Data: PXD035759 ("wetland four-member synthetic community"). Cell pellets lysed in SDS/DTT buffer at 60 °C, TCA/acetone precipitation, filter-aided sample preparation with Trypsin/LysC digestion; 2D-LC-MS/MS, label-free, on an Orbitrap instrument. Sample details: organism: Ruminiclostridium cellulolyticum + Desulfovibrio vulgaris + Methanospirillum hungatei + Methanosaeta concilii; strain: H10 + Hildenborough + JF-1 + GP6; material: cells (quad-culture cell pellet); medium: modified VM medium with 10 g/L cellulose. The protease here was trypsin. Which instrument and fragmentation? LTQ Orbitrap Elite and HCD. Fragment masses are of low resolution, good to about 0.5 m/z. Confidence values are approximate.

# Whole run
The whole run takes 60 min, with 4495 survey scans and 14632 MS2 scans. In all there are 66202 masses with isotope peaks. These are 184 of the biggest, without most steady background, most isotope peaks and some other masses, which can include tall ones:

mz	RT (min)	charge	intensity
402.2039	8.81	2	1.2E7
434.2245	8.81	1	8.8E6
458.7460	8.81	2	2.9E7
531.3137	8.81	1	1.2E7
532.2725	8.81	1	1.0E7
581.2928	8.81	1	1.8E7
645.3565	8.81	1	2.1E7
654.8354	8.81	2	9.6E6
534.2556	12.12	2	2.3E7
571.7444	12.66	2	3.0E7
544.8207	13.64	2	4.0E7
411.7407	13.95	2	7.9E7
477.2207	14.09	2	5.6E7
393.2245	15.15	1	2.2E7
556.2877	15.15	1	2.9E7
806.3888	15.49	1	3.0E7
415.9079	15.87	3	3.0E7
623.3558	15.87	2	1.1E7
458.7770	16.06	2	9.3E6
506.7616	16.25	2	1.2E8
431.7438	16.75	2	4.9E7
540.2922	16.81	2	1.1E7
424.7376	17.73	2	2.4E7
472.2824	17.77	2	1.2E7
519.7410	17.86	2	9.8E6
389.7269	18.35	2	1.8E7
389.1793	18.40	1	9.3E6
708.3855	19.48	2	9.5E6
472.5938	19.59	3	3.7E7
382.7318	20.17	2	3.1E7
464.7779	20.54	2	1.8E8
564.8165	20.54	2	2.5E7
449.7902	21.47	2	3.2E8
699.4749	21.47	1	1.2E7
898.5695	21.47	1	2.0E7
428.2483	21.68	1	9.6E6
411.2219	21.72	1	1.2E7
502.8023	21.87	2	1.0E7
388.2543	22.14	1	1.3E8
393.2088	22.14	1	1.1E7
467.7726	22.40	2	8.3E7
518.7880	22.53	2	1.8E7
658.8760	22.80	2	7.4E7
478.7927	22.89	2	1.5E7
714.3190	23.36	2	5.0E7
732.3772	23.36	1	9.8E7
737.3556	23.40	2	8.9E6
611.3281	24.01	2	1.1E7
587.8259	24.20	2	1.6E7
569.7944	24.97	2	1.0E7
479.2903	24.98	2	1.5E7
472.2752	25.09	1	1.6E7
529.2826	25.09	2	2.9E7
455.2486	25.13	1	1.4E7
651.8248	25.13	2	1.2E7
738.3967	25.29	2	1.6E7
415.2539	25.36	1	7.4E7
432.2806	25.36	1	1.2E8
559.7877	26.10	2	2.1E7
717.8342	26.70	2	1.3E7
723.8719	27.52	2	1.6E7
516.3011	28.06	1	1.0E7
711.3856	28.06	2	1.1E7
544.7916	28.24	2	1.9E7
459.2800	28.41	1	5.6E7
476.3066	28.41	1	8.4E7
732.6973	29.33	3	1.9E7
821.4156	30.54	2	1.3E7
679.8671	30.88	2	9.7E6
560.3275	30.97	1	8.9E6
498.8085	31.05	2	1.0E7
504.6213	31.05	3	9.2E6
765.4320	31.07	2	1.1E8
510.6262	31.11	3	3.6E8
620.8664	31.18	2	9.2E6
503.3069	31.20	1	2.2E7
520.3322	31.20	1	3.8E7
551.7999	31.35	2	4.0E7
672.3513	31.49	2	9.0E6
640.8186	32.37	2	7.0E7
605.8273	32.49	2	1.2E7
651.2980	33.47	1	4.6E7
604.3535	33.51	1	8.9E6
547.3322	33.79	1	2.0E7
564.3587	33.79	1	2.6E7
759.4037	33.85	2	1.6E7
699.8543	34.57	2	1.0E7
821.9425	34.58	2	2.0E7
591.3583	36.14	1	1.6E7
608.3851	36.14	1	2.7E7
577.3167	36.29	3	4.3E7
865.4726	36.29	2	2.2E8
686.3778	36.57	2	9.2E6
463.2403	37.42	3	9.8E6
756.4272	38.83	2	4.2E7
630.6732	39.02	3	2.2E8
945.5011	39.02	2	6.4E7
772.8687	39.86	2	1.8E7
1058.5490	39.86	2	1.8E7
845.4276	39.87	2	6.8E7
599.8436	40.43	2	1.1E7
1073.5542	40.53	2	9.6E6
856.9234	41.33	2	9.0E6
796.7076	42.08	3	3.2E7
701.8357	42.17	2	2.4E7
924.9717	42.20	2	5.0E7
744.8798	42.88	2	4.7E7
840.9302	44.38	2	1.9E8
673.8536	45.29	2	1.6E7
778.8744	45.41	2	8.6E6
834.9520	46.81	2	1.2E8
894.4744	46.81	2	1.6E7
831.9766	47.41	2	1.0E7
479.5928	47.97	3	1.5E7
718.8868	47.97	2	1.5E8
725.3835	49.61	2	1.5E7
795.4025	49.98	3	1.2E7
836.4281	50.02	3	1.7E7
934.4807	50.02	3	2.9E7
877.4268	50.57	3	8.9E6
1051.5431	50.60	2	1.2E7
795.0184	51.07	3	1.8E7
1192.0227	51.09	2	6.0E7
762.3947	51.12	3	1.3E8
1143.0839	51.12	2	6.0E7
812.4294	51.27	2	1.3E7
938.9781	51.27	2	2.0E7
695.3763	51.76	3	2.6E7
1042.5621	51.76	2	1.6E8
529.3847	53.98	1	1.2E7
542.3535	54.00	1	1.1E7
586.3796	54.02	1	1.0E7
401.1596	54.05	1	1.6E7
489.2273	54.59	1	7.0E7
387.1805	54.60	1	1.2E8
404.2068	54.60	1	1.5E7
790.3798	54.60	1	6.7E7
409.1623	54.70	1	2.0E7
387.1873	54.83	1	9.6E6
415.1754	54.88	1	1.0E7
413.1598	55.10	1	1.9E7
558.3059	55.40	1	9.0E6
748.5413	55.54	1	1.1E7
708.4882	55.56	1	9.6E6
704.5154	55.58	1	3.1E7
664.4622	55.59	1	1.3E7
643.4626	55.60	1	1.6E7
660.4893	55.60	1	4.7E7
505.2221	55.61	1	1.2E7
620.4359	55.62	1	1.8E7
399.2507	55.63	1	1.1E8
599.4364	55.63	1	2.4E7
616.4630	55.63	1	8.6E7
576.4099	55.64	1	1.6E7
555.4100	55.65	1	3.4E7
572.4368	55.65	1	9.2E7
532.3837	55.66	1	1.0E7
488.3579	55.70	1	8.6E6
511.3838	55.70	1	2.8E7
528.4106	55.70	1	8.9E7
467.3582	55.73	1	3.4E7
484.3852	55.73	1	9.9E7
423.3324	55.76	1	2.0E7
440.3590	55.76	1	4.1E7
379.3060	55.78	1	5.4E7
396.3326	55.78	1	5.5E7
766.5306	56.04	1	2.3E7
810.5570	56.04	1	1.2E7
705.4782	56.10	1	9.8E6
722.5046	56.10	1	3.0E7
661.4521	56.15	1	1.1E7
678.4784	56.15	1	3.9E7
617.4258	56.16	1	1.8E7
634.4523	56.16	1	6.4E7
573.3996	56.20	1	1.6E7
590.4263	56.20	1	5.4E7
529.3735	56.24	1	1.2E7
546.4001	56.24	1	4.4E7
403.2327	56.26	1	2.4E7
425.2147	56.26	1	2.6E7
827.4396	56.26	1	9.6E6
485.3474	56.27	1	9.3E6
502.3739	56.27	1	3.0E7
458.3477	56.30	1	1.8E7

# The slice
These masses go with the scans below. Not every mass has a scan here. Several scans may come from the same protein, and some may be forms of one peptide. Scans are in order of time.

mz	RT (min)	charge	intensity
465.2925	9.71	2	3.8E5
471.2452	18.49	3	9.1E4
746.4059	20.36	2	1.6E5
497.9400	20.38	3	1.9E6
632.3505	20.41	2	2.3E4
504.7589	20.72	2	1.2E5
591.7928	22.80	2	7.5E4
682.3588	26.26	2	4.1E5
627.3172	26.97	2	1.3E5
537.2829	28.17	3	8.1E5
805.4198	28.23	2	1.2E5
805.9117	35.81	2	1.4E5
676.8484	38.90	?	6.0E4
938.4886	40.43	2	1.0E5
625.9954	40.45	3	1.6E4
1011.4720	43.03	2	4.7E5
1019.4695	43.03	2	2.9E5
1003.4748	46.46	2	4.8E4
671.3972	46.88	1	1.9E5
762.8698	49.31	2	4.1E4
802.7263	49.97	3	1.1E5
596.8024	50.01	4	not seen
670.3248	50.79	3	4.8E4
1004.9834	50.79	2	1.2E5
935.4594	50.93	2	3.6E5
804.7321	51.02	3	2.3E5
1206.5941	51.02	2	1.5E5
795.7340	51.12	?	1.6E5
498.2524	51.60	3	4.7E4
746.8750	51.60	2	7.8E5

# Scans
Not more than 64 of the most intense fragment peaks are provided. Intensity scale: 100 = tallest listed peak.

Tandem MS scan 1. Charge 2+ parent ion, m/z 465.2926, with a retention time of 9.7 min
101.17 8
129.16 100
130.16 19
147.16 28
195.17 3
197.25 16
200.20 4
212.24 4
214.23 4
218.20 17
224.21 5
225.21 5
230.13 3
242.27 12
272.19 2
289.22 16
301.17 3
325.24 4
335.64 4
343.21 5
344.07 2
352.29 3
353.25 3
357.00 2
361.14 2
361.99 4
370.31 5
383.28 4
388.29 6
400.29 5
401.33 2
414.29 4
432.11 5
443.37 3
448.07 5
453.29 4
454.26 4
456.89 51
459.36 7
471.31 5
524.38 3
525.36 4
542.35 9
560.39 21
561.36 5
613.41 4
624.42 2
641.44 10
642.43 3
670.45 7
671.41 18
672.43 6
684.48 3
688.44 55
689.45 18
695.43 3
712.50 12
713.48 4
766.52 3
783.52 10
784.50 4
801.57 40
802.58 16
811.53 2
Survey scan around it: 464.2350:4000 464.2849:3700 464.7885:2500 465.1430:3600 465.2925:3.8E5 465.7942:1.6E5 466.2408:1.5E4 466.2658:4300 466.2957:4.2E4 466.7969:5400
Identified fragments: 147.16 -> y_1+, 218.20 -> y_2+, 289.22 -> y_3+, 388.29 -> y_4+, 459.36 -> y_5+, 560.39 -> y_6+, 688.44 -> y_7+, 801.57 -> y_8+, 242.27 -> b_2+, 370.31 -> b_3+, 471.31 -> b_4+, 542.35 -> b_5+, 641.44 -> b_6+, 712.50 -> b_7+, 783.52 -> b_8+, 129.16 -> y_1-H2O+, 200.20 -> y_2-H2O+, 670.45 -> y_7-H2O+, 671.41 -> y_7-NH3+, 224.21 -> b_2-H2O+, 225.21 -> b_2-NH3+, 352.29 -> b_3-H2O+, 353.25 -> b_3-NH3+, 453.29 -> b_4-H2O+, 454.26 -> b_4-NH3+, 524.38 -> b_5-H2O+, 525.36 -> b_5-NH3+, 624.42 -> b_6-NH3+, 695.43 -> b_7-NH3+, 766.52 -> b_8-NH3+, 101.17 -> a_1+, 214.23 -> a_2+, 443.37 -> a_4+, 613.41 -> a_6+, 684.48 -> a_7+, 561.36 -> y_6+ isotope, 642.43 -> b_6+ isotope, 672.43 -> y_7-NH3+ isotope, 689.45 -> y_7+ isotope, 713.48 -> b_7+ isotope, 802.58 -> y_8+ isotope
Candidates: {"KIQTAVAAK": "near certain, 99%"}

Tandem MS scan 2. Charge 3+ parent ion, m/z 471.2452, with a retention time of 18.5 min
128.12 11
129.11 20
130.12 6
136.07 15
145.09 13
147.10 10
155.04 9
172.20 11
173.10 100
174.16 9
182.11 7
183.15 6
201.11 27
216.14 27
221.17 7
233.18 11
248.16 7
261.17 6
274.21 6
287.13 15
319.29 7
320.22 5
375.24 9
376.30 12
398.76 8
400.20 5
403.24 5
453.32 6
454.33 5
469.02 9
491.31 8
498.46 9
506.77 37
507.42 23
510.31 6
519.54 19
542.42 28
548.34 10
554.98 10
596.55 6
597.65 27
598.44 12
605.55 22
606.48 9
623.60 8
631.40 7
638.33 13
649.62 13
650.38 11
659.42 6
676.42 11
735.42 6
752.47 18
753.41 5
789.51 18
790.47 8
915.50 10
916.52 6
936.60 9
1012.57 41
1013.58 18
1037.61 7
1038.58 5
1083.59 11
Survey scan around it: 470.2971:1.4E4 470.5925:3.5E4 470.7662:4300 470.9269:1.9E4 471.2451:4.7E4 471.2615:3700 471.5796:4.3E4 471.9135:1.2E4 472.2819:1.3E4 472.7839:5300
Identified fragments: 147.10 -> y_1+, 248.16 -> y_2+, 376.30 -> y_3+, 491.31 -> y_4+, 638.33 -> y_5+, 752.47 -> y_6+, 915.50 -> y_7+, 1012.57 -> y_8+, 506.77 -> y_8++, 1083.59 -> y_9+, 542.42 -> y_9++, 201.11 -> b_2+, 400.20 -> b_4+, 129.11 -> y_1-H2O+, 735.42 -> y_6-NH3+, 173.10 -> a_2+, 136.07 -> immonium Y, 753.41 -> y_6+ isotope, 916.52 -> y_7+ isotope, 1013.58 -> y_8+ isotope
Candidates: {"LSQAPYNFDKTK": "near certain, 99%"}

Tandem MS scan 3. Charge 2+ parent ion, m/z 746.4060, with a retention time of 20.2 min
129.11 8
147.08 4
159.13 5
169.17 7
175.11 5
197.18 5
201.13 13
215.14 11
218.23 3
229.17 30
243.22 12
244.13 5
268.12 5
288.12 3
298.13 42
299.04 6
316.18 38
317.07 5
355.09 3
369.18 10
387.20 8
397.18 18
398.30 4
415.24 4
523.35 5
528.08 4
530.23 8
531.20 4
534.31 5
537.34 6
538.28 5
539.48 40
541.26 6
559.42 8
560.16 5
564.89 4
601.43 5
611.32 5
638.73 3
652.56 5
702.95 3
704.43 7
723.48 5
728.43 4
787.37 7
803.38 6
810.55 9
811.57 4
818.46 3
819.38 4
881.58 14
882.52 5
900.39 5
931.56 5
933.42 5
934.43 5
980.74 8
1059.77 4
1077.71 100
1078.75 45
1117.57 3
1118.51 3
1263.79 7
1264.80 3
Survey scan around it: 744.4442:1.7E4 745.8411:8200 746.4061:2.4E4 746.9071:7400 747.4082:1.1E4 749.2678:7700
Identified fragments: 147.08 -> y_1+, 537.34 -> y_4+, 652.56 -> y_5+, 723.48 -> y_6+, 810.55 -> y_7+, 881.58 -> y_8+, 980.74 -> y_9+, 1077.71 -> y_10+, 539.48 -> y_10++, 1263.79 -> y_12+, 229.17 -> b_2+, 316.18 -> b_3+, 415.24 -> b_4+, 611.32 -> b_6+, 129.11 -> y_1-H2O+, 1059.77 -> y_10-H2O+, 298.13 -> b_3-H2O+, 201.13 -> a_2+, 397.18 -> b_4-H2O+ or y_7-H2O++, 811.57 -> y_7+ isotope, 882.52 -> y_8+ isotope, 1078.75 -> y_10+ isotope, 1264.80 -> y_12+ isotope
Candidates: {"VESVPVASADYVKK": "near certain, 99%"}

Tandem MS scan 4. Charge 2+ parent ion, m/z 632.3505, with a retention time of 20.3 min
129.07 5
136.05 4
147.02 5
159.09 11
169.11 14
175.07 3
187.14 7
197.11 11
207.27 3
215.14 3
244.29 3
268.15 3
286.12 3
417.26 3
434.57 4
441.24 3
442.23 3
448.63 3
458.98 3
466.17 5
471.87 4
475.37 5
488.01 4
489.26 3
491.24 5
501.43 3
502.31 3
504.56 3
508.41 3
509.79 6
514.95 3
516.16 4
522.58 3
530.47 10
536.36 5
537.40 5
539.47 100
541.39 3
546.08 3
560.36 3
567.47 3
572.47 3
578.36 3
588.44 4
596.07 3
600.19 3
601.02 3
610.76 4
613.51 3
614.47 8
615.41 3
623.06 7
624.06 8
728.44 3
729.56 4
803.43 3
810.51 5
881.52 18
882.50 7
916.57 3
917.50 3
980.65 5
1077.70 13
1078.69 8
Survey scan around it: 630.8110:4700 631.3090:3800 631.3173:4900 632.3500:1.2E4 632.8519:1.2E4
Relative to scan 3, the neutral mass is about 228.11 Da lighter. Shared peaks include scan 3's y_4+, y_7+, y_8+, y_9+, y_10+ and y_10++. Moved by the same mass: that scan's b_4+ to 187.14 (b_2+ here).
Identified fragments: 537.40 -> y_4+, 810.51 -> y_7+, 881.52 -> y_8+, 980.65 -> y_9+, 1077.70 -> y_10+, 539.47 -> y_10++, 187.14 -> b_2+, 541.39 -> b_6+, 530.47 -> y_10-H2O++, 169.11 -> b_2-H2O+, 159.09 -> a_2+, 136.05 -> immonium Y, 882.50 -> y_8+ isotope, 1078.69 -> y_10+ isotope
Candidates: {"SVPVASADYVKK": "near certain, 99%"}

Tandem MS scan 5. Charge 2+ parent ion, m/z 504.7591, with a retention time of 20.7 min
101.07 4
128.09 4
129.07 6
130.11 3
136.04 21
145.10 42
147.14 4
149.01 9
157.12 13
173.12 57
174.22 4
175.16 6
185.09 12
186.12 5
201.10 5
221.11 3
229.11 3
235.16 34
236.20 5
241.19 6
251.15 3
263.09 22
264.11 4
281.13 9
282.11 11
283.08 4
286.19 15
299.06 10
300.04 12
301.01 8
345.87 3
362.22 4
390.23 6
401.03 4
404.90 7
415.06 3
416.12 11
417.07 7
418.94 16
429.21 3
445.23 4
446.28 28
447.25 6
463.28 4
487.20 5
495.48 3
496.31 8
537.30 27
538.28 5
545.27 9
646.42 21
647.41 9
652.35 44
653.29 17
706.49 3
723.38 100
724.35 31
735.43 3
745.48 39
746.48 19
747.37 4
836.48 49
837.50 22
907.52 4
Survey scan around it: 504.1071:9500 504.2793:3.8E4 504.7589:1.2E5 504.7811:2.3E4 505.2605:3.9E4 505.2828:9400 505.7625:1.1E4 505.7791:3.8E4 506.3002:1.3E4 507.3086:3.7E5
Identified fragments: 175.16 -> y_1+, 390.23 -> y_3+, 537.30 -> y_4+, 652.35 -> y_5+, 723.38 -> y_6+, 362.22 -> y_6++, 836.48 -> y_7+, 418.94 -> y_7++, 907.52 -> y_8+, 173.12 -> b_2+, 286.19 -> b_3+, 157.12 -> y_1-H2O+, 145.10 -> a_2+, 538.28 -> y_4+ isotope, 653.29 -> y_5+ isotope, 724.35 -> y_6+ isotope, 837.50 -> y_7+ isotope
Candidates: {"TAIADFNTR": "near certain, 99%"}

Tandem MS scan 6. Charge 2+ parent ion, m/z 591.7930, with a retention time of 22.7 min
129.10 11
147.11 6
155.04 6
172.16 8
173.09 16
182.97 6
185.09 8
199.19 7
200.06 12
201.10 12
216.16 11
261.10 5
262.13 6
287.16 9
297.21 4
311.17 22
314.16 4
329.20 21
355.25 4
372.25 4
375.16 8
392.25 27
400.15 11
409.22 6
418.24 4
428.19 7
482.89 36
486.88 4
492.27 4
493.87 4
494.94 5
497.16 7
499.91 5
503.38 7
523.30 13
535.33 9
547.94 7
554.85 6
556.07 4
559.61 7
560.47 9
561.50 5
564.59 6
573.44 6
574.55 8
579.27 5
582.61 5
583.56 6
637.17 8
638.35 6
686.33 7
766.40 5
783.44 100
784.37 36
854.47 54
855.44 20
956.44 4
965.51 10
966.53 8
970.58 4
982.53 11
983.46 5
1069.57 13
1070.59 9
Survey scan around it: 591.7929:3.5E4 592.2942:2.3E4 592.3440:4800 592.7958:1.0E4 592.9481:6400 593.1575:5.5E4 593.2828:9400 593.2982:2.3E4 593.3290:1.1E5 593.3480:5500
Compared with scan 2, this peptide measures about 229.14 Da lighter. Shared peaks include scan 2's b_2+, b_4+ and y_1+. Shifted by that mass: scan 2's y_4+ to 262.13 (y_2+ here), y_5+ to 409.22 (y_3+ here), y_6+ to 523.30 (y_4+ here), y_7+ to 686.33 (y_5+ here), y_8+ to 783.44 (y_6+ here).
Identified fragments: 147.11 -> y_1+, 262.13 -> y_2+, 409.22 -> y_3+, 523.30 -> y_4+, 686.33 -> y_5+, 783.44 -> y_6+, 854.47 -> y_7+, 982.53 -> y_8+, 1069.57 -> y_9+, 535.33 -> y_9++, 201.10 -> b_2+, 329.20 -> b_3+, 400.15 -> b_4+, 129.10 -> y_1-H2O+, 766.40 -> y_6-NH3+, 965.51 -> y_8-NH3+, 482.89 -> y_8-H2O++, 311.17 -> b_3-H2O+, 173.09 -> a_2+, 372.25 -> a_4+, 392.25 -> y_3-NH3+ or y_6++, 784.37 -> y_6+ isotope, 855.44 -> y_7+ isotope, 966.53 -> y_8-NH3+ isotope, 983.46 -> y_8+ isotope, 1070.59 -> y_9+ isotope
Candidates: {"LSQAPYNFDK": "near certain, 99%"}

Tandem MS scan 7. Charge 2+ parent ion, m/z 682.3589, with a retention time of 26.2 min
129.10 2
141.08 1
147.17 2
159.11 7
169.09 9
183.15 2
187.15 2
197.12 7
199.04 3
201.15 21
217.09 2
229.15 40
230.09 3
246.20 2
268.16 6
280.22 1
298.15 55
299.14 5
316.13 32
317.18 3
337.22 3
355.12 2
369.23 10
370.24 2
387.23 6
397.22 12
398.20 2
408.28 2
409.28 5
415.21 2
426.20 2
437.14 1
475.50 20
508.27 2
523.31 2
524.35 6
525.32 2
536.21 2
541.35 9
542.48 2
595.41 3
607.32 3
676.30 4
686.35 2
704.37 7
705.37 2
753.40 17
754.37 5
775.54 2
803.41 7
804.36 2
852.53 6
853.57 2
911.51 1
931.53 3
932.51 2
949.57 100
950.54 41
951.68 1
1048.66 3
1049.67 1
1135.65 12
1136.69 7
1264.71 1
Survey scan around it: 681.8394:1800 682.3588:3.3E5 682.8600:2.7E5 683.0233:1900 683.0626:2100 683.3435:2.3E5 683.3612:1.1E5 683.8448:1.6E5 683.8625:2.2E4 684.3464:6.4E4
Relative to scan 3, the neutral mass is about 128.09 Da lighter. Shared peaks include scan 3's b_2+, b_3+, b_4+ and y_1+. Moved by the same mass: that scan's y_4+ to 409.28 (y_3+ here), y_5+ to 524.35 (y_4+ here), y_6+ to 595.41 (y_5+ here), y_8+ to 753.40 (y_7+ here), y_9+ to 852.53 (y_8+ here).
Identified fragments: 147.17 -> y_1+, 246.20 -> y_2+, 409.28 -> y_3+, 524.35 -> y_4+, 595.41 -> y_5+, 753.40 -> y_7+, 852.53 -> y_8+, 949.57 -> y_9+, 475.50 -> y_9++, 1048.66 -> y_10+, 1135.65 -> y_11+, 229.15 -> b_2+, 316.13 -> b_3+, 415.21 -> b_4+, 931.53 -> y_9-H2O+, 298.15 -> b_3-H2O+, 397.22 -> b_4-H2O+, 201.15 -> a_2+, 387.23 -> a_4+, 525.32 -> y_4+ isotope, 754.37 -> y_7+ isotope, 853.57 -> y_8+ isotope, 950.54 -> y_9+ isotope, 1049.67 -> y_10+ isotope, 1136.69 -> y_11+ isotope
Candidates: {"VESVPVASADYVK": "near certain, 99%"}

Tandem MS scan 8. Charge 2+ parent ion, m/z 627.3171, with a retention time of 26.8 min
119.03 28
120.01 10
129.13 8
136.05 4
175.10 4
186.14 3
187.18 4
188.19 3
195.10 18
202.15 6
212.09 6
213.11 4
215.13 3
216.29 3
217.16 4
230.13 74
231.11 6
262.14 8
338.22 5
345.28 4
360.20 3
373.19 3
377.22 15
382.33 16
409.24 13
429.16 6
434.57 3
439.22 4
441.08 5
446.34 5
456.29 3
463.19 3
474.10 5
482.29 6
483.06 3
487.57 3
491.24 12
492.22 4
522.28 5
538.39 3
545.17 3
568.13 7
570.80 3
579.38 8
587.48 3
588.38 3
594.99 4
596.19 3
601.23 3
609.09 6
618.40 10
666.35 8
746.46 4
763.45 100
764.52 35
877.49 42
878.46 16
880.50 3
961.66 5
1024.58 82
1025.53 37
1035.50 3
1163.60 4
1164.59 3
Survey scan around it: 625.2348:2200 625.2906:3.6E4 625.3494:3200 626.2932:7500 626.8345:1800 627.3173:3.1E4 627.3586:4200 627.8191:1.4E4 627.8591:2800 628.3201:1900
Identified fragments: 175.10 -> y_1+, 338.22 -> y_2+, 409.24 -> y_3+, 522.28 -> y_4+, 579.38 -> y_5+, 666.35 -> y_6+, 763.45 -> y_7+, 382.33 -> y_7++, 877.49 -> y_8+, 439.22 -> y_8++, 1024.58 -> y_9+, 230.13 -> b_2+, 377.22 -> b_3+, 491.24 -> b_4+, 588.38 -> b_5+, 746.46 -> y_7-NH3+, 212.09 -> b_2-H2O+, 360.20 -> b_3-NH3+, 202.15 -> a_2+, 463.19 -> a_4+, 618.40 -> precursor-H2O++, 136.05 -> immonium Y, 492.22 -> b_4+ isotope, 764.52 -> y_7+ isotope, 878.46 -> y_8+ isotope, 1025.53 -> y_9+ isotope
Candidates: {"TQFNPSGIAYR": "near certain, 99%"}

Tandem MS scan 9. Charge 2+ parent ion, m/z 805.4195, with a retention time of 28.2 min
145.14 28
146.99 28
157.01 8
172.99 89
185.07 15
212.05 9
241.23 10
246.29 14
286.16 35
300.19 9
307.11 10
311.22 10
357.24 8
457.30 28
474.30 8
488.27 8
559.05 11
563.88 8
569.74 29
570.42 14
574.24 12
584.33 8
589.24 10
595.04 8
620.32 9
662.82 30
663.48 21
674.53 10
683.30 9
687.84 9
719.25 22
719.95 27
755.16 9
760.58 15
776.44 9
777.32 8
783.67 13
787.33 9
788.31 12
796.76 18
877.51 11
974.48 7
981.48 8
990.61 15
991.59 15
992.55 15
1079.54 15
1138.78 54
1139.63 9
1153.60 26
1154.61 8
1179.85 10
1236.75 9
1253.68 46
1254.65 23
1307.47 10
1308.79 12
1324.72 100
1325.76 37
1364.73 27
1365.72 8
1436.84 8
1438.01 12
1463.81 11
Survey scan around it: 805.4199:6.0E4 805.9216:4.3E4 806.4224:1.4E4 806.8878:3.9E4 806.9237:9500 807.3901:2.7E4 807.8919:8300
Relative to scan 5, this peptide measures about 601.32 Da heavier. The peaks in common include that scan's b_2+ and b_3+. Shifted by that mass: scan 5's y_1+ to 776.44 (y_6+ here), y_3+ to 991.59 (y_8+ here), y_4+ to 1138.78 (y_9+ here), y_5+ to 1253.68 (y_10+ here), y_6+ to 1324.72 (y_11+ here).
Identified fragments: 246.29 -> y_2+, 457.30 -> y_4+, 620.32 -> y_5+, 776.44 -> y_6+, 877.51 -> y_7+, 991.59 -> y_8+, 1138.78 -> y_9+, 1253.68 -> y_10+, 1324.72 -> y_11+, 662.82 -> y_11++, 755.16 -> y_13++, 172.99 -> b_2+, 286.16 -> b_3+, 357.24 -> b_4+, 990.61 -> b_9+, 1153.60 -> b_10+, 1364.73 -> b_12+, 1463.81 -> b_13+, 974.48 -> y_8-NH3+, 145.14 -> a_2+, 796.76 -> precursor-H2O++, 1139.63 -> y_9+ isotope, 1154.61 -> b_10+ isotope, 1254.65 -> y_10+ isotope, 1325.76 -> y_11+ isotope, 1365.72 -> b_12+ isotope
Candidates: {"TAIADFNTRYPNVK": "near certain, 99%"}

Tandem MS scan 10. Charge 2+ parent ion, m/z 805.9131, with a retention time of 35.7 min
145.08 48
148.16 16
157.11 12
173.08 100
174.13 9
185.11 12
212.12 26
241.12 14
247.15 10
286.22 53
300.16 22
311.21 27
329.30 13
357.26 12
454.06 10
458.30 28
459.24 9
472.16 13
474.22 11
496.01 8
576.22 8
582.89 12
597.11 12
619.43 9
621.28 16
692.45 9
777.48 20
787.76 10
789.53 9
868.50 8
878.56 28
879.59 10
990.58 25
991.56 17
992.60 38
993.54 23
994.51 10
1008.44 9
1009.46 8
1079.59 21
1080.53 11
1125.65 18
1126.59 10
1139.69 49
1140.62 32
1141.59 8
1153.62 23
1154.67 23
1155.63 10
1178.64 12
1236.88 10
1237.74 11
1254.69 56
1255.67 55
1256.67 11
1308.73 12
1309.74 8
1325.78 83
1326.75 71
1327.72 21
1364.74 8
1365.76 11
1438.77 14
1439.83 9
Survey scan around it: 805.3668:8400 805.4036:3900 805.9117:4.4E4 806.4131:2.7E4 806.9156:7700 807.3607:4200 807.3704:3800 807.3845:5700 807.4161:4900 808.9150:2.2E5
Identified fragments: no assignments
Candidates: not identified

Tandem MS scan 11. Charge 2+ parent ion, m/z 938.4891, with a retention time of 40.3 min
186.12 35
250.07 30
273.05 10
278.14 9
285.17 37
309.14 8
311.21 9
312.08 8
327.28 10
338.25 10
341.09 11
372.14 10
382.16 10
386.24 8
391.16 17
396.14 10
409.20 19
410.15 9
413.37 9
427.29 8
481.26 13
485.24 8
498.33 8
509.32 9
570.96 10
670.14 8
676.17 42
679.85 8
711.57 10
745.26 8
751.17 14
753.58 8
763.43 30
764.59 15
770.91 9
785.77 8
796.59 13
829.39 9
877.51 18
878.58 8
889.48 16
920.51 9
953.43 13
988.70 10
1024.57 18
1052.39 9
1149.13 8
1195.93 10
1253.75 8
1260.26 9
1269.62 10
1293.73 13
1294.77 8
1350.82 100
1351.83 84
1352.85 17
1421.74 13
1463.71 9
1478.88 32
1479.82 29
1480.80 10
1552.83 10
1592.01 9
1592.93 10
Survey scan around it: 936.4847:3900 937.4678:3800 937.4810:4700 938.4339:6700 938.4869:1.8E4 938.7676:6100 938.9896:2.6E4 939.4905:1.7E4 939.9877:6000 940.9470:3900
Against scan 8, this peptide measures about 622.34 Da heavier. Recurring here: scan 8's y_2+, y_3+, y_7+, y_8+ and y_9+.
Identified fragments: 338.25 -> y_2+, 409.20 -> y_3+, 763.43 -> y_7+, 877.51 -> y_8+, 1024.57 -> y_9+, 1253.75 -> y_11+, 1350.82 -> y_12+, 676.17 -> y_12++, 1421.74 -> y_13+, 711.57 -> y_13++, 1478.88 -> y_14+, 1592.01 -> y_15+, 796.59 -> y_15++, 186.12 -> b_2+, 285.17 -> b_3+, 391.16 -> y_3-H2O+, 509.32 -> b_6-NH3+, 427.29 -> a_5+, 498.33 -> a_6+, 764.59 -> y_7+ isotope, 878.58 -> y_8+ isotope, 1351.83 -> y_12+ isotope, 1479.82 -> y_14+ isotope, 1592.93 -> y_15+ isotope
Candidates: {"GQVLGAPTQFNPSGIAYR": "near certain, 99%"}

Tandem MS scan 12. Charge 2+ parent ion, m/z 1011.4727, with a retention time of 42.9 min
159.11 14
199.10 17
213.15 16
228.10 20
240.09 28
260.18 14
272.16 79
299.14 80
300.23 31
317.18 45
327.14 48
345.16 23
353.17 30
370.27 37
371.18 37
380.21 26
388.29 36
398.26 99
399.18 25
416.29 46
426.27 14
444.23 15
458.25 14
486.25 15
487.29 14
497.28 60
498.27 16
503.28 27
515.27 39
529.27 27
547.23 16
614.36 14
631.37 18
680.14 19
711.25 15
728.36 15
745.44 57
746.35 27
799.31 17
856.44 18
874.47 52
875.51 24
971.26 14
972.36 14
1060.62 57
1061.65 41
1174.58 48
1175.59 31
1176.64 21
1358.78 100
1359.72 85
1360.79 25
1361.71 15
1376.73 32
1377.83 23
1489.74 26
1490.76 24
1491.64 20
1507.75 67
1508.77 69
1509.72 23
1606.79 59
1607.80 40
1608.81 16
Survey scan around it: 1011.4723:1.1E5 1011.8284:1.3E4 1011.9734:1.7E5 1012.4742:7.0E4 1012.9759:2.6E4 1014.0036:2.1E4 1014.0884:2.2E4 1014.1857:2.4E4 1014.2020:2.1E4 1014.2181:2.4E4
Identified fragments: 260.18 -> y_2+, 388.29 -> y_3+, 503.28 -> y_4+, 631.37 -> y_5+, 745.44 -> y_6+, 874.47 -> y_7+, 1060.62 -> y_8+, 1174.58 -> y_9+, 1507.75 -> y_11+, 1606.79 -> y_12+, 317.18 -> b_4+, 416.29 -> b_5+, 515.27 -> b_6+, 370.27 -> y_3-H2O+, 486.25 -> y_4-NH3+, 614.36 -> y_5-NH3+, 728.36 -> y_6-NH3+, 856.44 -> y_7-H2O+, 1489.74 -> y_11-H2O+, 199.10 -> b_3-NH3+, 299.14 -> b_4-H2O+, 398.26 -> b_5-H2O+, 497.28 -> b_6-H2O+, 399.18 -> b_5-H2O+ isotope, 498.27 -> b_6-H2O+ isotope, 746.35 -> y_6+ isotope, 875.51 -> y_7+ isotope, 1061.65 -> y_8+ isotope, 1175.59 -> y_9+ isotope, 1490.76 -> y_11-H2O+ isotope, 1508.77 -> y_11+ isotope, 1607.80 -> y_12+ isotope
Candidates: {"ASGTVVM[+15.9949]WNWENQDQLK": "likely, 80%", "ASGTVVMW[+15.9949]NWENQDQLK": "long shot, 20%"}
Positional isomers that this scan does not fully resolve.

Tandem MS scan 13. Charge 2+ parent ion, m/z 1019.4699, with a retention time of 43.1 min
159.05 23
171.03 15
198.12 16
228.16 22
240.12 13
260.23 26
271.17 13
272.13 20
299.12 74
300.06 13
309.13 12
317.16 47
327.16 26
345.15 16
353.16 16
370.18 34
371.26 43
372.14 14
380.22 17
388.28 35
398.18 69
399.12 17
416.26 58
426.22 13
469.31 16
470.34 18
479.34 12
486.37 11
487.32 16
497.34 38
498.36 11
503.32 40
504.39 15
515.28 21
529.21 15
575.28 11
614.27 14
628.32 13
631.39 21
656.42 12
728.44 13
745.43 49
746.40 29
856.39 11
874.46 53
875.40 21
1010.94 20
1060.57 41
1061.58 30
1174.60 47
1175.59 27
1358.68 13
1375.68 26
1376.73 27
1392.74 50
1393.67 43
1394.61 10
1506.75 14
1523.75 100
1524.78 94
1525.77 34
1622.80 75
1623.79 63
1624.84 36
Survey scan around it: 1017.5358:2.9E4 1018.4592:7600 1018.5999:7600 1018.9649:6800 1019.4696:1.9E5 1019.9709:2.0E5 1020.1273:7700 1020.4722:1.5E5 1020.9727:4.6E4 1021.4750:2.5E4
Identified fragments: 260.23 -> y_2+, 388.28 -> y_3+, 503.32 -> y_4+, 631.39 -> y_5+, 745.43 -> y_6+, 874.46 -> y_7+, 1060.57 -> y_8+, 1174.60 -> y_9+, 1392.74 -> y_10+, 1523.75 -> y_11+, 1622.80 -> y_12+, 317.16 -> b_4+, 416.26 -> b_5+, 515.28 -> b_6+, 371.26 -> y_3-NH3+, 486.37 -> y_4-NH3+, 614.27 -> y_5-NH3+, 728.44 -> y_6-NH3+, 856.39 -> y_7-H2O+, 1375.68 -> y_10-NH3+, 1506.75 -> y_11-NH3+, 198.12 -> b_3-H2O+, 299.12 -> b_4-H2O+, 398.18 -> b_5-H2O+, 497.34 -> b_6-H2O+, 628.32 -> b_7-H2O+, 487.32 -> a_6+, 372.14 -> y_3-NH3+ isotope, 399.12 -> b_5-H2O+ isotope, 498.36 -> b_6-H2O+ isotope, 504.39 -> y_4+ isotope, 746.40 -> y_6+ isotope, 875.40 -> y_7+ isotope, 1061.58 -> y_8+ isotope, 1175.59 -> y_9+ isotope, 1376.73 -> y_10-NH3+ isotope, 1393.67 -> y_10+ isotope, 1524.78 -> y_11+ isotope, 1623.79 -> y_12+ isotope
Candidates: {"ASGTVVMW[+31.9898]NWENQDQLK": "very likely, 90%"}

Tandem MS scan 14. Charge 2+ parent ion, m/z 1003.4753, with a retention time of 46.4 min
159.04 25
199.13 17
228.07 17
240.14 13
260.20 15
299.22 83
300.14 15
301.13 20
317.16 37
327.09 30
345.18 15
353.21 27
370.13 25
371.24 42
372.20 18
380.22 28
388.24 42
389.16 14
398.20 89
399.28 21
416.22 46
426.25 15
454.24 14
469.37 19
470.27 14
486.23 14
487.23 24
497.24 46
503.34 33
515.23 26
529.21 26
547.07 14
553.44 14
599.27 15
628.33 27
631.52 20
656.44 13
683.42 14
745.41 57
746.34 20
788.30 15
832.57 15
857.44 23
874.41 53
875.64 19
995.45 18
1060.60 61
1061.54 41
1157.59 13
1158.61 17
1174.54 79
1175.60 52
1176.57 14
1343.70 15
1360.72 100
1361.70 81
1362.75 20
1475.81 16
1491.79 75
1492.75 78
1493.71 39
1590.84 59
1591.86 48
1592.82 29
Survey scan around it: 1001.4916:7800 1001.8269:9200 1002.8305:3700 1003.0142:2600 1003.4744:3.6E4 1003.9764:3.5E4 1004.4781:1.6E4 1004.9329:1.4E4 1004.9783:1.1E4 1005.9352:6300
Compared with scan 13, the neutral mass is about 31.99 Da lighter. The peaks in common include scan 13's b_6+, y_2+, y_3+, y_4+, y_6+, y_7+, y_8+ and y_9+. Moved by the same mass: that scan's y_10+ to 1360.72, y_11+ to 1491.79, y_12+ to 1590.84.
Identified fragments: 260.20 -> y_2+, 388.24 -> y_3+, 503.34 -> y_4+, 745.41 -> y_6+, 874.41 -> y_7+, 1060.60 -> y_8+, 1174.54 -> y_9+, 1360.72 -> y_10+, 1491.79 -> y_11+, 1590.84 -> y_12+, 317.16 -> b_4+, 416.22 -> b_5+, 515.23 -> b_6+, 832.57 -> b_8+, 371.24 -> y_3-NH3+, 486.23 -> y_4-NH3+, 857.44 -> y_7-NH3+, 1157.59 -> y_9-NH3+, 1343.70 -> y_10-NH3+, 199.13 -> b_3-NH3+, 299.22 -> b_4-H2O+, 398.20 -> b_5-H2O+, 497.24 -> b_6-H2O+, 628.33 -> b_7-H2O+, 487.23 -> a_6+, 995.45 -> precursor-NH3++, 389.16 -> y_3+ isotope, 399.28 -> b_5-H2O+ isotope, 746.34 -> y_6+ isotope, 1061.54 -> y_8+ isotope, 1175.60 -> y_9+ isotope, 1361.70 -> y_10+ isotope, 1492.75 -> y_11+ isotope, 1591.86 -> y_12+ isotope
Candidates: {"ASGTVVMWNWENQDQLK": "near certain, 99%"}

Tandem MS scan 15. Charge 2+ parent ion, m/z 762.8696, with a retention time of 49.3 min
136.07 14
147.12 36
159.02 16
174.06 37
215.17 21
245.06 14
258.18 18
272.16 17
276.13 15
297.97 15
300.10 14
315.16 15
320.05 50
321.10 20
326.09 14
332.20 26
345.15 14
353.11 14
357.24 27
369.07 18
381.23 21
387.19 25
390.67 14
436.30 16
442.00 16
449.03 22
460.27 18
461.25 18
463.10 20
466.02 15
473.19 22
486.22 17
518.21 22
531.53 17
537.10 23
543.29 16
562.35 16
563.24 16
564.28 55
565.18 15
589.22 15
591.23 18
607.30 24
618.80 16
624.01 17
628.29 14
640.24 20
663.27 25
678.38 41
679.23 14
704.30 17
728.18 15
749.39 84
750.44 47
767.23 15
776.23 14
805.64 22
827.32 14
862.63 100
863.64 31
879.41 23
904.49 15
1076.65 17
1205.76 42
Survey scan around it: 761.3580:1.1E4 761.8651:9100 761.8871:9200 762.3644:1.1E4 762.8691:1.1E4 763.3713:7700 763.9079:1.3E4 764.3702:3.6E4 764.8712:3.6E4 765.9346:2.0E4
Identified fragments: 147.12 -> y_1+, 332.20 -> y_3+, 460.27 -> y_4+, 607.30 -> y_5+, 678.38 -> y_6+, 749.39 -> y_7+, 862.63 -> y_8+, 1076.65 -> y_10+, 1205.76 -> y_11+, 320.05 -> b_2+, 449.03 -> b_3+, 564.28 -> b_4+, 663.27 -> b_5+, 776.23 -> b_6+, 315.16 -> y_3-NH3+, 589.22 -> y_5-H2O+, 565.18 -> b_4+ isotope, 679.23 -> y_6+ isotope, 750.44 -> y_7+ isotope, 863.64 -> y_8+ isotope
Candidates: {"TW[+31.9898]EDVIAAFQNAK": "very likely, 90%"}

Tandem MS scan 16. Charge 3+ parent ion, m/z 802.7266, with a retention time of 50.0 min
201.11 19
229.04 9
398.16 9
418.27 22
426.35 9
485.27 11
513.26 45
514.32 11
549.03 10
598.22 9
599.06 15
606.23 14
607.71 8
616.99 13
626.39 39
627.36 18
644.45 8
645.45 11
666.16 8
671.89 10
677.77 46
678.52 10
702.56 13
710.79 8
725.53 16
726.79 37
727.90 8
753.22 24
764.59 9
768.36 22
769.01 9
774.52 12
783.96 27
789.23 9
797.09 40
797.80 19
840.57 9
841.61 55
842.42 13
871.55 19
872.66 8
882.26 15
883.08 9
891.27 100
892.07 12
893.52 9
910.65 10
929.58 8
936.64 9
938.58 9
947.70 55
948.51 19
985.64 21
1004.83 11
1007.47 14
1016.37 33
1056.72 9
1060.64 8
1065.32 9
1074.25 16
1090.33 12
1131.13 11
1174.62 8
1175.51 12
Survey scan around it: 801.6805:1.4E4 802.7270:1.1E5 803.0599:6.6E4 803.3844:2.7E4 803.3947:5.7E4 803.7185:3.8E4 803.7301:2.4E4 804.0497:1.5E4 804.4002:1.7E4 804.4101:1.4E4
Identified fragments: no assignments
Candidates: none found

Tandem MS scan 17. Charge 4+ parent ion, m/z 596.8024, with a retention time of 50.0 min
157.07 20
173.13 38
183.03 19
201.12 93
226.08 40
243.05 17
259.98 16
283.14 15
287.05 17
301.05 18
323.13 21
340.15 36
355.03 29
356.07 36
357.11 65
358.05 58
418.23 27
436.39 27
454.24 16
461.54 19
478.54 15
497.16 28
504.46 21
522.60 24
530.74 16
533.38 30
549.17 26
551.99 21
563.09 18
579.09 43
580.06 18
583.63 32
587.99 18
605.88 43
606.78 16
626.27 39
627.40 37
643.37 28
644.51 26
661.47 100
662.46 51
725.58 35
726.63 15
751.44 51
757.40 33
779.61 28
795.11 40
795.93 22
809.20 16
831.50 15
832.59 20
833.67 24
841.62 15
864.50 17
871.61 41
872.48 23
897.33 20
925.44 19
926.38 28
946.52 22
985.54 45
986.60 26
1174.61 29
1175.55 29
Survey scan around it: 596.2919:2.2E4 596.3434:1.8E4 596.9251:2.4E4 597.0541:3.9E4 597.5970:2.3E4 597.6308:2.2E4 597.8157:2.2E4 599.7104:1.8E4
Identified fragments: 418.23 -> y_4+, 533.38 -> y_5+, 661.47 -> y_6+, 871.61 -> y_8+, 436.39 -> y_8++, 985.54 -> y_9+, 605.88 -> y_11++, 626.27 -> b_5+, 725.58 -> b_6+, 897.33 -> b_8+, 530.74 -> b_9++, 1174.61 -> b_10+, 587.99 -> b_10++, 926.38 -> b_16++, 643.37 -> y_6-H2O+, 579.09 -> b_10-H2O++, 201.12 -> a_2+, 757.40 -> b_13++ or y_20+++, 662.46 -> y_6+ isotope, 726.63 -> b_6+ isotope, 872.48 -> y_8+ isotope, 986.60 -> y_9+ isotope
Candidates: {"DIFHIVDGYNPQNPIQDGTIK": "near certain, 99%"}

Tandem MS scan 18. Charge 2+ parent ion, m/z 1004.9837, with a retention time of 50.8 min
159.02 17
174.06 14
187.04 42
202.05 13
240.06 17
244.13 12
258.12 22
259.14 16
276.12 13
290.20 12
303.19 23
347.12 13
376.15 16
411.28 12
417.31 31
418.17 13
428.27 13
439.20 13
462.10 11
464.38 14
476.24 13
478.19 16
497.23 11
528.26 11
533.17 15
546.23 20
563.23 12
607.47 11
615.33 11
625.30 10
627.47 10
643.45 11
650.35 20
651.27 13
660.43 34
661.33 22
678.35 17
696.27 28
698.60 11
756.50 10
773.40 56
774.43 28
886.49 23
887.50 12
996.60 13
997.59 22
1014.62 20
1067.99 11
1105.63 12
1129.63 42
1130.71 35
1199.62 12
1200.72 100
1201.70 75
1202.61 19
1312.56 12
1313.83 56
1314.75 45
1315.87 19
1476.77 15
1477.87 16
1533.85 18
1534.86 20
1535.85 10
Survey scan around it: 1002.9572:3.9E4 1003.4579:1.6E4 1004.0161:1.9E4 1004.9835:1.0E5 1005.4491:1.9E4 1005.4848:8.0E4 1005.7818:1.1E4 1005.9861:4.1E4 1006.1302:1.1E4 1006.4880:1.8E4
Identified fragments: 303.19 -> y_3+, 417.31 -> y_4+, 546.23 -> y_5+, 660.43 -> y_6+, 773.40 -> y_7+, 886.49 -> y_8+, 1014.62 -> y_9+, 1129.63 -> y_10+, 1200.72 -> y_11+, 1313.83 -> y_12+, 1476.77 -> y_13+, 1533.85 -> y_14+, 187.04 -> b_2+, 258.12 -> b_3+, 476.24 -> b_4+, 533.17 -> b_5+, 696.27 -> b_6+, 528.26 -> y_5-H2O+, 756.50 -> y_7-NH3+, 997.59 -> y_9-NH3+, 240.06 -> b_3-H2O+, 678.35 -> b_6-H2O+, 159.02 -> a_2+, 774.43 -> y_7+ isotope, 887.50 -> y_8+ isotope, 1130.71 -> y_10+ isotope, 1201.70 -> y_11+ isotope, 1314.75 -> y_12+ isotope, 1477.87 -> y_13+ isotope, 1534.86 -> y_14+ isotope
Candidates: {"DAAW[+31.9898]GYIADQILNENGVK": "very likely, 90%"}

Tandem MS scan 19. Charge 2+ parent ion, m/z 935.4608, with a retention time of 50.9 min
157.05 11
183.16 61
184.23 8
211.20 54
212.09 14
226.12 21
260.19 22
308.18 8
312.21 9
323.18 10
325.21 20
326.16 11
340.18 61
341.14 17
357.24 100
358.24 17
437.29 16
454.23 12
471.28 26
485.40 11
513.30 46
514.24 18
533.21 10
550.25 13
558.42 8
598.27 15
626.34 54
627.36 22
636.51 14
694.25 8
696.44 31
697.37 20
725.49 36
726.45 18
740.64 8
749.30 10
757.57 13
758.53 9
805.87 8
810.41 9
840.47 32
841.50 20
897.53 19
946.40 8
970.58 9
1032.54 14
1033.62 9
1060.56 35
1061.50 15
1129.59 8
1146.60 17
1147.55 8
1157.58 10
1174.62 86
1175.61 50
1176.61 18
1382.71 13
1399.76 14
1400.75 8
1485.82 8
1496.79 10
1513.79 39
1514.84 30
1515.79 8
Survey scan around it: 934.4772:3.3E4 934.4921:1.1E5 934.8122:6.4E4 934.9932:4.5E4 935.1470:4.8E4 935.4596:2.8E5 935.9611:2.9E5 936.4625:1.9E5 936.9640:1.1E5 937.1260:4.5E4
Against scan 17, the neutral mass is about 514.27 Da lighter. The peaks in common include that scan's b_5+, b_6+, b_8+ and b_10+. Shifted by that mass: that scan's y_8+ to 357.24 (y_3+ here), y_9+ to 471.28 (y_4+ here).
Identified fragments: 260.19 -> y_2+, 357.24 -> y_3+, 471.28 -> y_4+, 696.44 -> y_6+, 810.41 -> y_7+, 513.30 -> b_4+, 626.34 -> b_5+, 725.49 -> b_6+, 840.47 -> b_7+, 897.53 -> b_8+, 1060.56 -> b_9+, 1174.62 -> b_10+, 636.51 -> b_11++, 1399.76 -> b_12+, 1513.79 -> b_13+, 757.57 -> b_13++, 454.23 -> y_4-NH3+, 211.20 -> b_2-H2O+, 1157.58 -> b_10-NH3+, 1382.71 -> b_12-NH3+, 1496.79 -> b_13-NH3+, 1032.54 -> a_9+, 1146.60 -> a_10+, 514.24 -> b_4+ isotope, 627.36 -> b_5+ isotope, 726.45 -> b_6+ isotope, 841.50 -> b_7+ isotope, 1061.50 -> b_9+ isotope, 1175.61 -> b_10+ isotope, 1400.75 -> b_12+ isotope, 1514.84 -> b_13+ isotope
Candidates: {"DIFHIVDGYNPQNPIQ": "near certain, 99%"}

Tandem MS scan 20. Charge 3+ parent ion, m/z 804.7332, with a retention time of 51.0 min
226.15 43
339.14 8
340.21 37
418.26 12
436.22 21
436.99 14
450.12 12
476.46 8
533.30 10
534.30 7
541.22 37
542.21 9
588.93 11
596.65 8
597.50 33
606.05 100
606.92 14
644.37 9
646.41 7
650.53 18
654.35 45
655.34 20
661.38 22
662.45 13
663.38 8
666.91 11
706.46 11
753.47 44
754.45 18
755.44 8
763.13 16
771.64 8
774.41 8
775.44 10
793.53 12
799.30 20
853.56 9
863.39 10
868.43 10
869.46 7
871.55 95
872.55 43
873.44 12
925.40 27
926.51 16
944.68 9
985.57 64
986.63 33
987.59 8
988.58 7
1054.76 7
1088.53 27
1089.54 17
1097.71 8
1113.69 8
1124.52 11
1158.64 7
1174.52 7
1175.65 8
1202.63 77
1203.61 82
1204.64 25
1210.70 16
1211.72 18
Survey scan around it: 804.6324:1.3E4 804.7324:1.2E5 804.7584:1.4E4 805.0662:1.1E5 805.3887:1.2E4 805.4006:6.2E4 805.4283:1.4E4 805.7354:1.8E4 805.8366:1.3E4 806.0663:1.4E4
Relative to scan 17, the neutral mass is about 28.00 Da heavier. The peaks in common include that scan's y_4+, y_5+, y_6+, y_8+, y_9+ and y_11++. Moved by the same mass: that scan's b_5+ to 654.35, b_6+ to 753.47, b_8+ to 925.40, b_10+ to 1202.63.
Identified fragments: 418.26 -> y_4+, 533.30 -> y_5+, 661.38 -> y_6+, 774.41 -> y_7+, 871.55 -> y_8+, 985.57 -> y_9+, 1113.69 -> y_10+, 1210.70 -> y_11+, 606.05 -> y_11++, 541.22 -> b_4+, 654.35 -> b_5+, 753.47 -> b_6+, 868.43 -> b_7+, 925.40 -> b_8+, 1088.53 -> b_9+, 1202.63 -> b_10+, 650.53 -> b_11++, 771.64 -> b_13++, 644.37 -> y_6-NH3+, 853.56 -> y_8-H2O+, 1124.52 -> b_20-H2O++, 542.21 -> b_4+ isotope, 655.34 -> b_5+ isotope, 754.45 -> b_6+ isotope, 869.46 -> b_7+ isotope, 872.55 -> y_8+ isotope, 926.51 -> b_8+ isotope, 986.63 -> y_9+ isotope, 1089.54 -> b_9+ isotope
Candidates: {"[+27.9949]-DIFHIVDGYNPQNPIQDGTIK": "very likely, 85%"}

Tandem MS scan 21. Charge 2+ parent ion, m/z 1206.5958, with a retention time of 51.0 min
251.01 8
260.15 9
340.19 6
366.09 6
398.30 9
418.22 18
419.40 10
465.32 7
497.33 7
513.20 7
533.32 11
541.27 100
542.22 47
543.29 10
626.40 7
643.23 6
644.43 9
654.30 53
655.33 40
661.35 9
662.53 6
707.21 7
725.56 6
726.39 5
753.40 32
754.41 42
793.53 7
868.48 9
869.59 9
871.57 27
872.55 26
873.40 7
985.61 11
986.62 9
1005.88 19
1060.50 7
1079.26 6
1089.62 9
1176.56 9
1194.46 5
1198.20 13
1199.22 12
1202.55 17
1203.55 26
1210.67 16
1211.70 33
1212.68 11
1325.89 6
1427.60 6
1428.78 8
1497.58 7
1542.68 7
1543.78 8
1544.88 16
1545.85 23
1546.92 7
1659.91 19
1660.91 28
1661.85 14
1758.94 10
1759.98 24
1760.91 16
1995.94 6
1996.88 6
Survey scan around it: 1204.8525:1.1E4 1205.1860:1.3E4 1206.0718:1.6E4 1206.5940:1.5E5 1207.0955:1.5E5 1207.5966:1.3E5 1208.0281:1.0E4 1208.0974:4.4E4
The same neutral mass as scan 20, in a different charge state and at about the same time. The peaks in common include that scan's b_7+, b_10+, y_4+, y_5+, y_6+, y_8+, y_9+ and y_11+.
Identified fragments: 260.15 -> y_2+, 418.22 -> y_4+, 533.32 -> y_5+, 661.35 -> y_6+, 871.57 -> y_8+, 985.61 -> y_9+, 1210.67 -> y_11+, 1544.88 -> y_14+, 1659.91 -> y_15+, 1758.94 -> y_16+, 541.27 -> b_4+, 654.30 -> b_5+, 753.40 -> b_6+, 868.48 -> b_7+, 1202.55 -> b_10+, 1427.60 -> b_12+, 643.23 -> y_6-H2O+, 644.43 -> y_6-NH3+, 513.20 -> a_4+, 626.40 -> a_5+, 725.56 -> a_6+, 1060.50 -> a_9+, 542.22 -> b_4+ isotope
Candidates: {"[+27.9949]-DIFHIVDGYNPQNPIQDGTIK": "likely, 80%"}

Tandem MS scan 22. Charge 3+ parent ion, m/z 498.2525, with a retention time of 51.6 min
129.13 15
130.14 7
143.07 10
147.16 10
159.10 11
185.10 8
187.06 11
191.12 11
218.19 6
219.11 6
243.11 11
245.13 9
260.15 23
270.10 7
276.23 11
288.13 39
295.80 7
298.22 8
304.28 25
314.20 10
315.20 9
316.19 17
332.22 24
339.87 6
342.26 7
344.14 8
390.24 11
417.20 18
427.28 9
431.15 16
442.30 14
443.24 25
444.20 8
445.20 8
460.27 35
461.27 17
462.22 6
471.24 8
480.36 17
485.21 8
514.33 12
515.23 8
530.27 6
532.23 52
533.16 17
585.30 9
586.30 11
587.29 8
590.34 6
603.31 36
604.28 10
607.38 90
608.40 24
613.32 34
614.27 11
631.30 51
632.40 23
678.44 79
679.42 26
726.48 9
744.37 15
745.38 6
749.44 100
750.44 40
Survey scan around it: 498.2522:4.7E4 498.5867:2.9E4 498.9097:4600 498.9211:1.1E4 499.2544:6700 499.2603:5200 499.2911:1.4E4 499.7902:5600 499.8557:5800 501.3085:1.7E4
Against scan 15, the neutral mass is about 31.99 Da lighter. The peaks in common include scan 15's y_1+, y_3+, y_4+, y_5+, y_6+ and y_7+. Moved by the same mass: scan 15's b_2+ to 288.13, b_3+ to 417.20, b_4+ to 532.23, b_5+ to 631.30, b_6+ to 744.37.
Identified fragments: 147.16 -> y_1+, 218.19 -> y_2+, 332.22 -> y_3+, 460.27 -> y_4+, 607.38 -> y_5+, 304.28 -> y_5++, 678.44 -> y_6+, 339.87 -> y_6++, 749.44 -> y_7+, 603.31 -> y_11++, 288.13 -> b_2+, 417.20 -> b_3+, 532.23 -> b_4+, 631.30 -> b_5+, 744.37 -> b_6+, 129.13 -> y_1-H2O+, 314.20 -> y_3-H2O+, 442.30 -> y_4-H2O+, 443.24 -> y_4-NH3+, 590.34 -> y_5-NH3+, 270.10 -> b_2-H2O+, 613.32 -> b_5-H2O+, 260.15 -> a_2+, 159.10 -> immonium W, 444.20 -> y_4-NH3+ isotope, 533.16 -> b_4+ isotope, 608.40 -> y_5+ isotope, 614.27 -> b_5-H2O+ isotope, 632.40 -> b_5+ isotope, 679.42 -> y_6+ isotope, 745.38 -> b_6+ isotope, 750.44 -> y_7+ isotope
Candidates: {"TWEDVIAAFQNAK": "near certain, 99%"}

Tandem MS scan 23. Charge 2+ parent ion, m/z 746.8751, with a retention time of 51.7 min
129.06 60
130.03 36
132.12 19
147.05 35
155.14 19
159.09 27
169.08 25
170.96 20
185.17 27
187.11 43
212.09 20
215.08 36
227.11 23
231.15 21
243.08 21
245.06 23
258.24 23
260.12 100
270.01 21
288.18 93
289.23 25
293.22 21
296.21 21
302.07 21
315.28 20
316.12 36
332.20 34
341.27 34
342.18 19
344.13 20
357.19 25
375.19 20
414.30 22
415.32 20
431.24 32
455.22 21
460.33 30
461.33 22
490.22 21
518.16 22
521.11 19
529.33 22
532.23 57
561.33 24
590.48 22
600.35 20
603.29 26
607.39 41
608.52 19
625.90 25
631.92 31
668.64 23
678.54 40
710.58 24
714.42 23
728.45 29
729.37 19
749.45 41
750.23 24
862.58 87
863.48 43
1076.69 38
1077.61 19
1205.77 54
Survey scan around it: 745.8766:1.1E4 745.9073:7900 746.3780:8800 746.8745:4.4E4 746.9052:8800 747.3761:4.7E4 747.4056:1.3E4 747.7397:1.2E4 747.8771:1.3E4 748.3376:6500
The same neutral mass as scan 22, in a different charge state and at about the same time. Shared peaks include scan 22's b_2+, b_4+, y_1+, y_3+, y_4+, y_5+, y_6+ and y_7+.
Identified fragments: 147.05 -> y_1+, 332.20 -> y_3+, 460.33 -> y_4+, 607.39 -> y_5+, 678.54 -> y_6+, 749.45 -> y_7+, 375.19 -> y_7++, 862.58 -> y_8+, 1076.69 -> y_10+, 1205.77 -> y_11+, 288.18 -> b_2+, 532.23 -> b_4+, 315.28 -> y_3-NH3+, 260.12 -> a_2+, 603.29 -> a_5+, 159.09 -> immonium W, 608.52 -> y_5+ isotope, 863.48 -> y_8+ isotope, 1077.61 -> y_10+ isotope
Candidates: {"TWEDVIAAFQNAK": "near certain, 99%"}

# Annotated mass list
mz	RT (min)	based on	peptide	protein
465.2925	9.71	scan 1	KIQTAVAAK	Extracellular solute-binding protein family 1 (B8I424)
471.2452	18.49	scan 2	LSQAPYNFDKTK	Extracellular solute-binding protein family 1 (B8I424)
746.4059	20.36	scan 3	VESVPVASADYVKK	Extracellular solute-binding protein family 1 (B8I424)
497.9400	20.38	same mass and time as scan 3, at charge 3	VESVPVASADYVKK	Extracellular solute-binding protein family 1 (B8I424)
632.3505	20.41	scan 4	SVPVASADYVKK	Extracellular solute-binding protein family 1 (B8I424)
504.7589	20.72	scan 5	TAIADFNTR	Extracellular solute-binding protein family 1 (B8I424)
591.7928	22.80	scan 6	LSQAPYNFDK	Extracellular solute-binding protein family 1 (B8I424)
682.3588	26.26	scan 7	VESVPVASADYVK	Extracellular solute-binding protein family 1 (B8I424)
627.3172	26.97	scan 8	TQFNPSGIAYR	Extracellular solute-binding protein family 1 (B8I424)
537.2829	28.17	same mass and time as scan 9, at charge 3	TAIADFNTRYPNVK	Extracellular solute-binding protein family 1 (B8I424)
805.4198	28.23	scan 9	TAIADFNTRYPNVK	Extracellular solute-binding protein family 1 (B8I424)
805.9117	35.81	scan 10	unknown	-
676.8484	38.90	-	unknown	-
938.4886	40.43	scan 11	GQVLGAPTQFNPSGIAYR	Extracellular solute-binding protein family 1 (B8I424)
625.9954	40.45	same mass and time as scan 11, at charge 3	GQVLGAPTQFNPSGIAYR	Extracellular solute-binding protein family 1 (B8I424)
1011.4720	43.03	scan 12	ASGTVVM[+15.9949]WNWENQDQLK (site uncertain)	Extracellular solute-binding protein family 1 (B8I424)
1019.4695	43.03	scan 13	ASGTVVMW[+31.9898]NWENQDQLK	Extracellular solute-binding protein family 1 (B8I424)
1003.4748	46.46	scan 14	ASGTVVMWNWENQDQLK	Extracellular solute-binding protein family 1 (B8I424)
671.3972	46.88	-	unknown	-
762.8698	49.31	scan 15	TW[+31.9898]EDVIAAFQNAK	Extracellular solute-binding protein family 1 (B8I424)
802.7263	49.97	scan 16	unknown	-
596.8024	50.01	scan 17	DIFHIVDGYNPQNPIQDGTIK	Extracellular solute-binding protein family 1 (B8I424)
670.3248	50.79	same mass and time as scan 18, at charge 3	DAAW[+31.9898]GYIADQILNENGVK	Extracellular solute-binding protein family 1 (B8I424)
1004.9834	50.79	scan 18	DAAW[+31.9898]GYIADQILNENGVK	Extracellular solute-binding protein family 1 (B8I424)
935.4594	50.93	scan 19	DIFHIVDGYNPQNPIQ	Extracellular solute-binding protein family 1 (B8I424)
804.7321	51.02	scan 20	[+27.9949]-DIFHIVDGYNPQNPIQDGTIK	Extracellular solute-binding protein family 1 (B8I424)
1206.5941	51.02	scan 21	[+27.9949]-DIFHIVDGYNPQNPIQDGTIK (uncertain)	Extracellular solute-binding protein family 1 (B8I424), if the peptide is right
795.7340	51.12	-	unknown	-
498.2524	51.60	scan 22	TWEDVIAAFQNAK	Extracellular solute-binding protein family 1 (B8I424)
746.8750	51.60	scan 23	TWEDVIAAFQNAK	Extracellular solute-binding protein family 1 (B8I424)

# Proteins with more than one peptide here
- Scans 1, 2, 3, 4, 5, 6, 7, 8, 9, 11, 12, 13, 14, 15, 17, 18, 19, 20, 22 and 23: 15 peptides of Extracellular solute-binding protein family 1 (Ccel_2112, B8I424). These scans cover residues 59-111, 137-148, 162-179, 201-213, 227-247 and 339-356 of its 449 residues. Scan 21 may belong here too.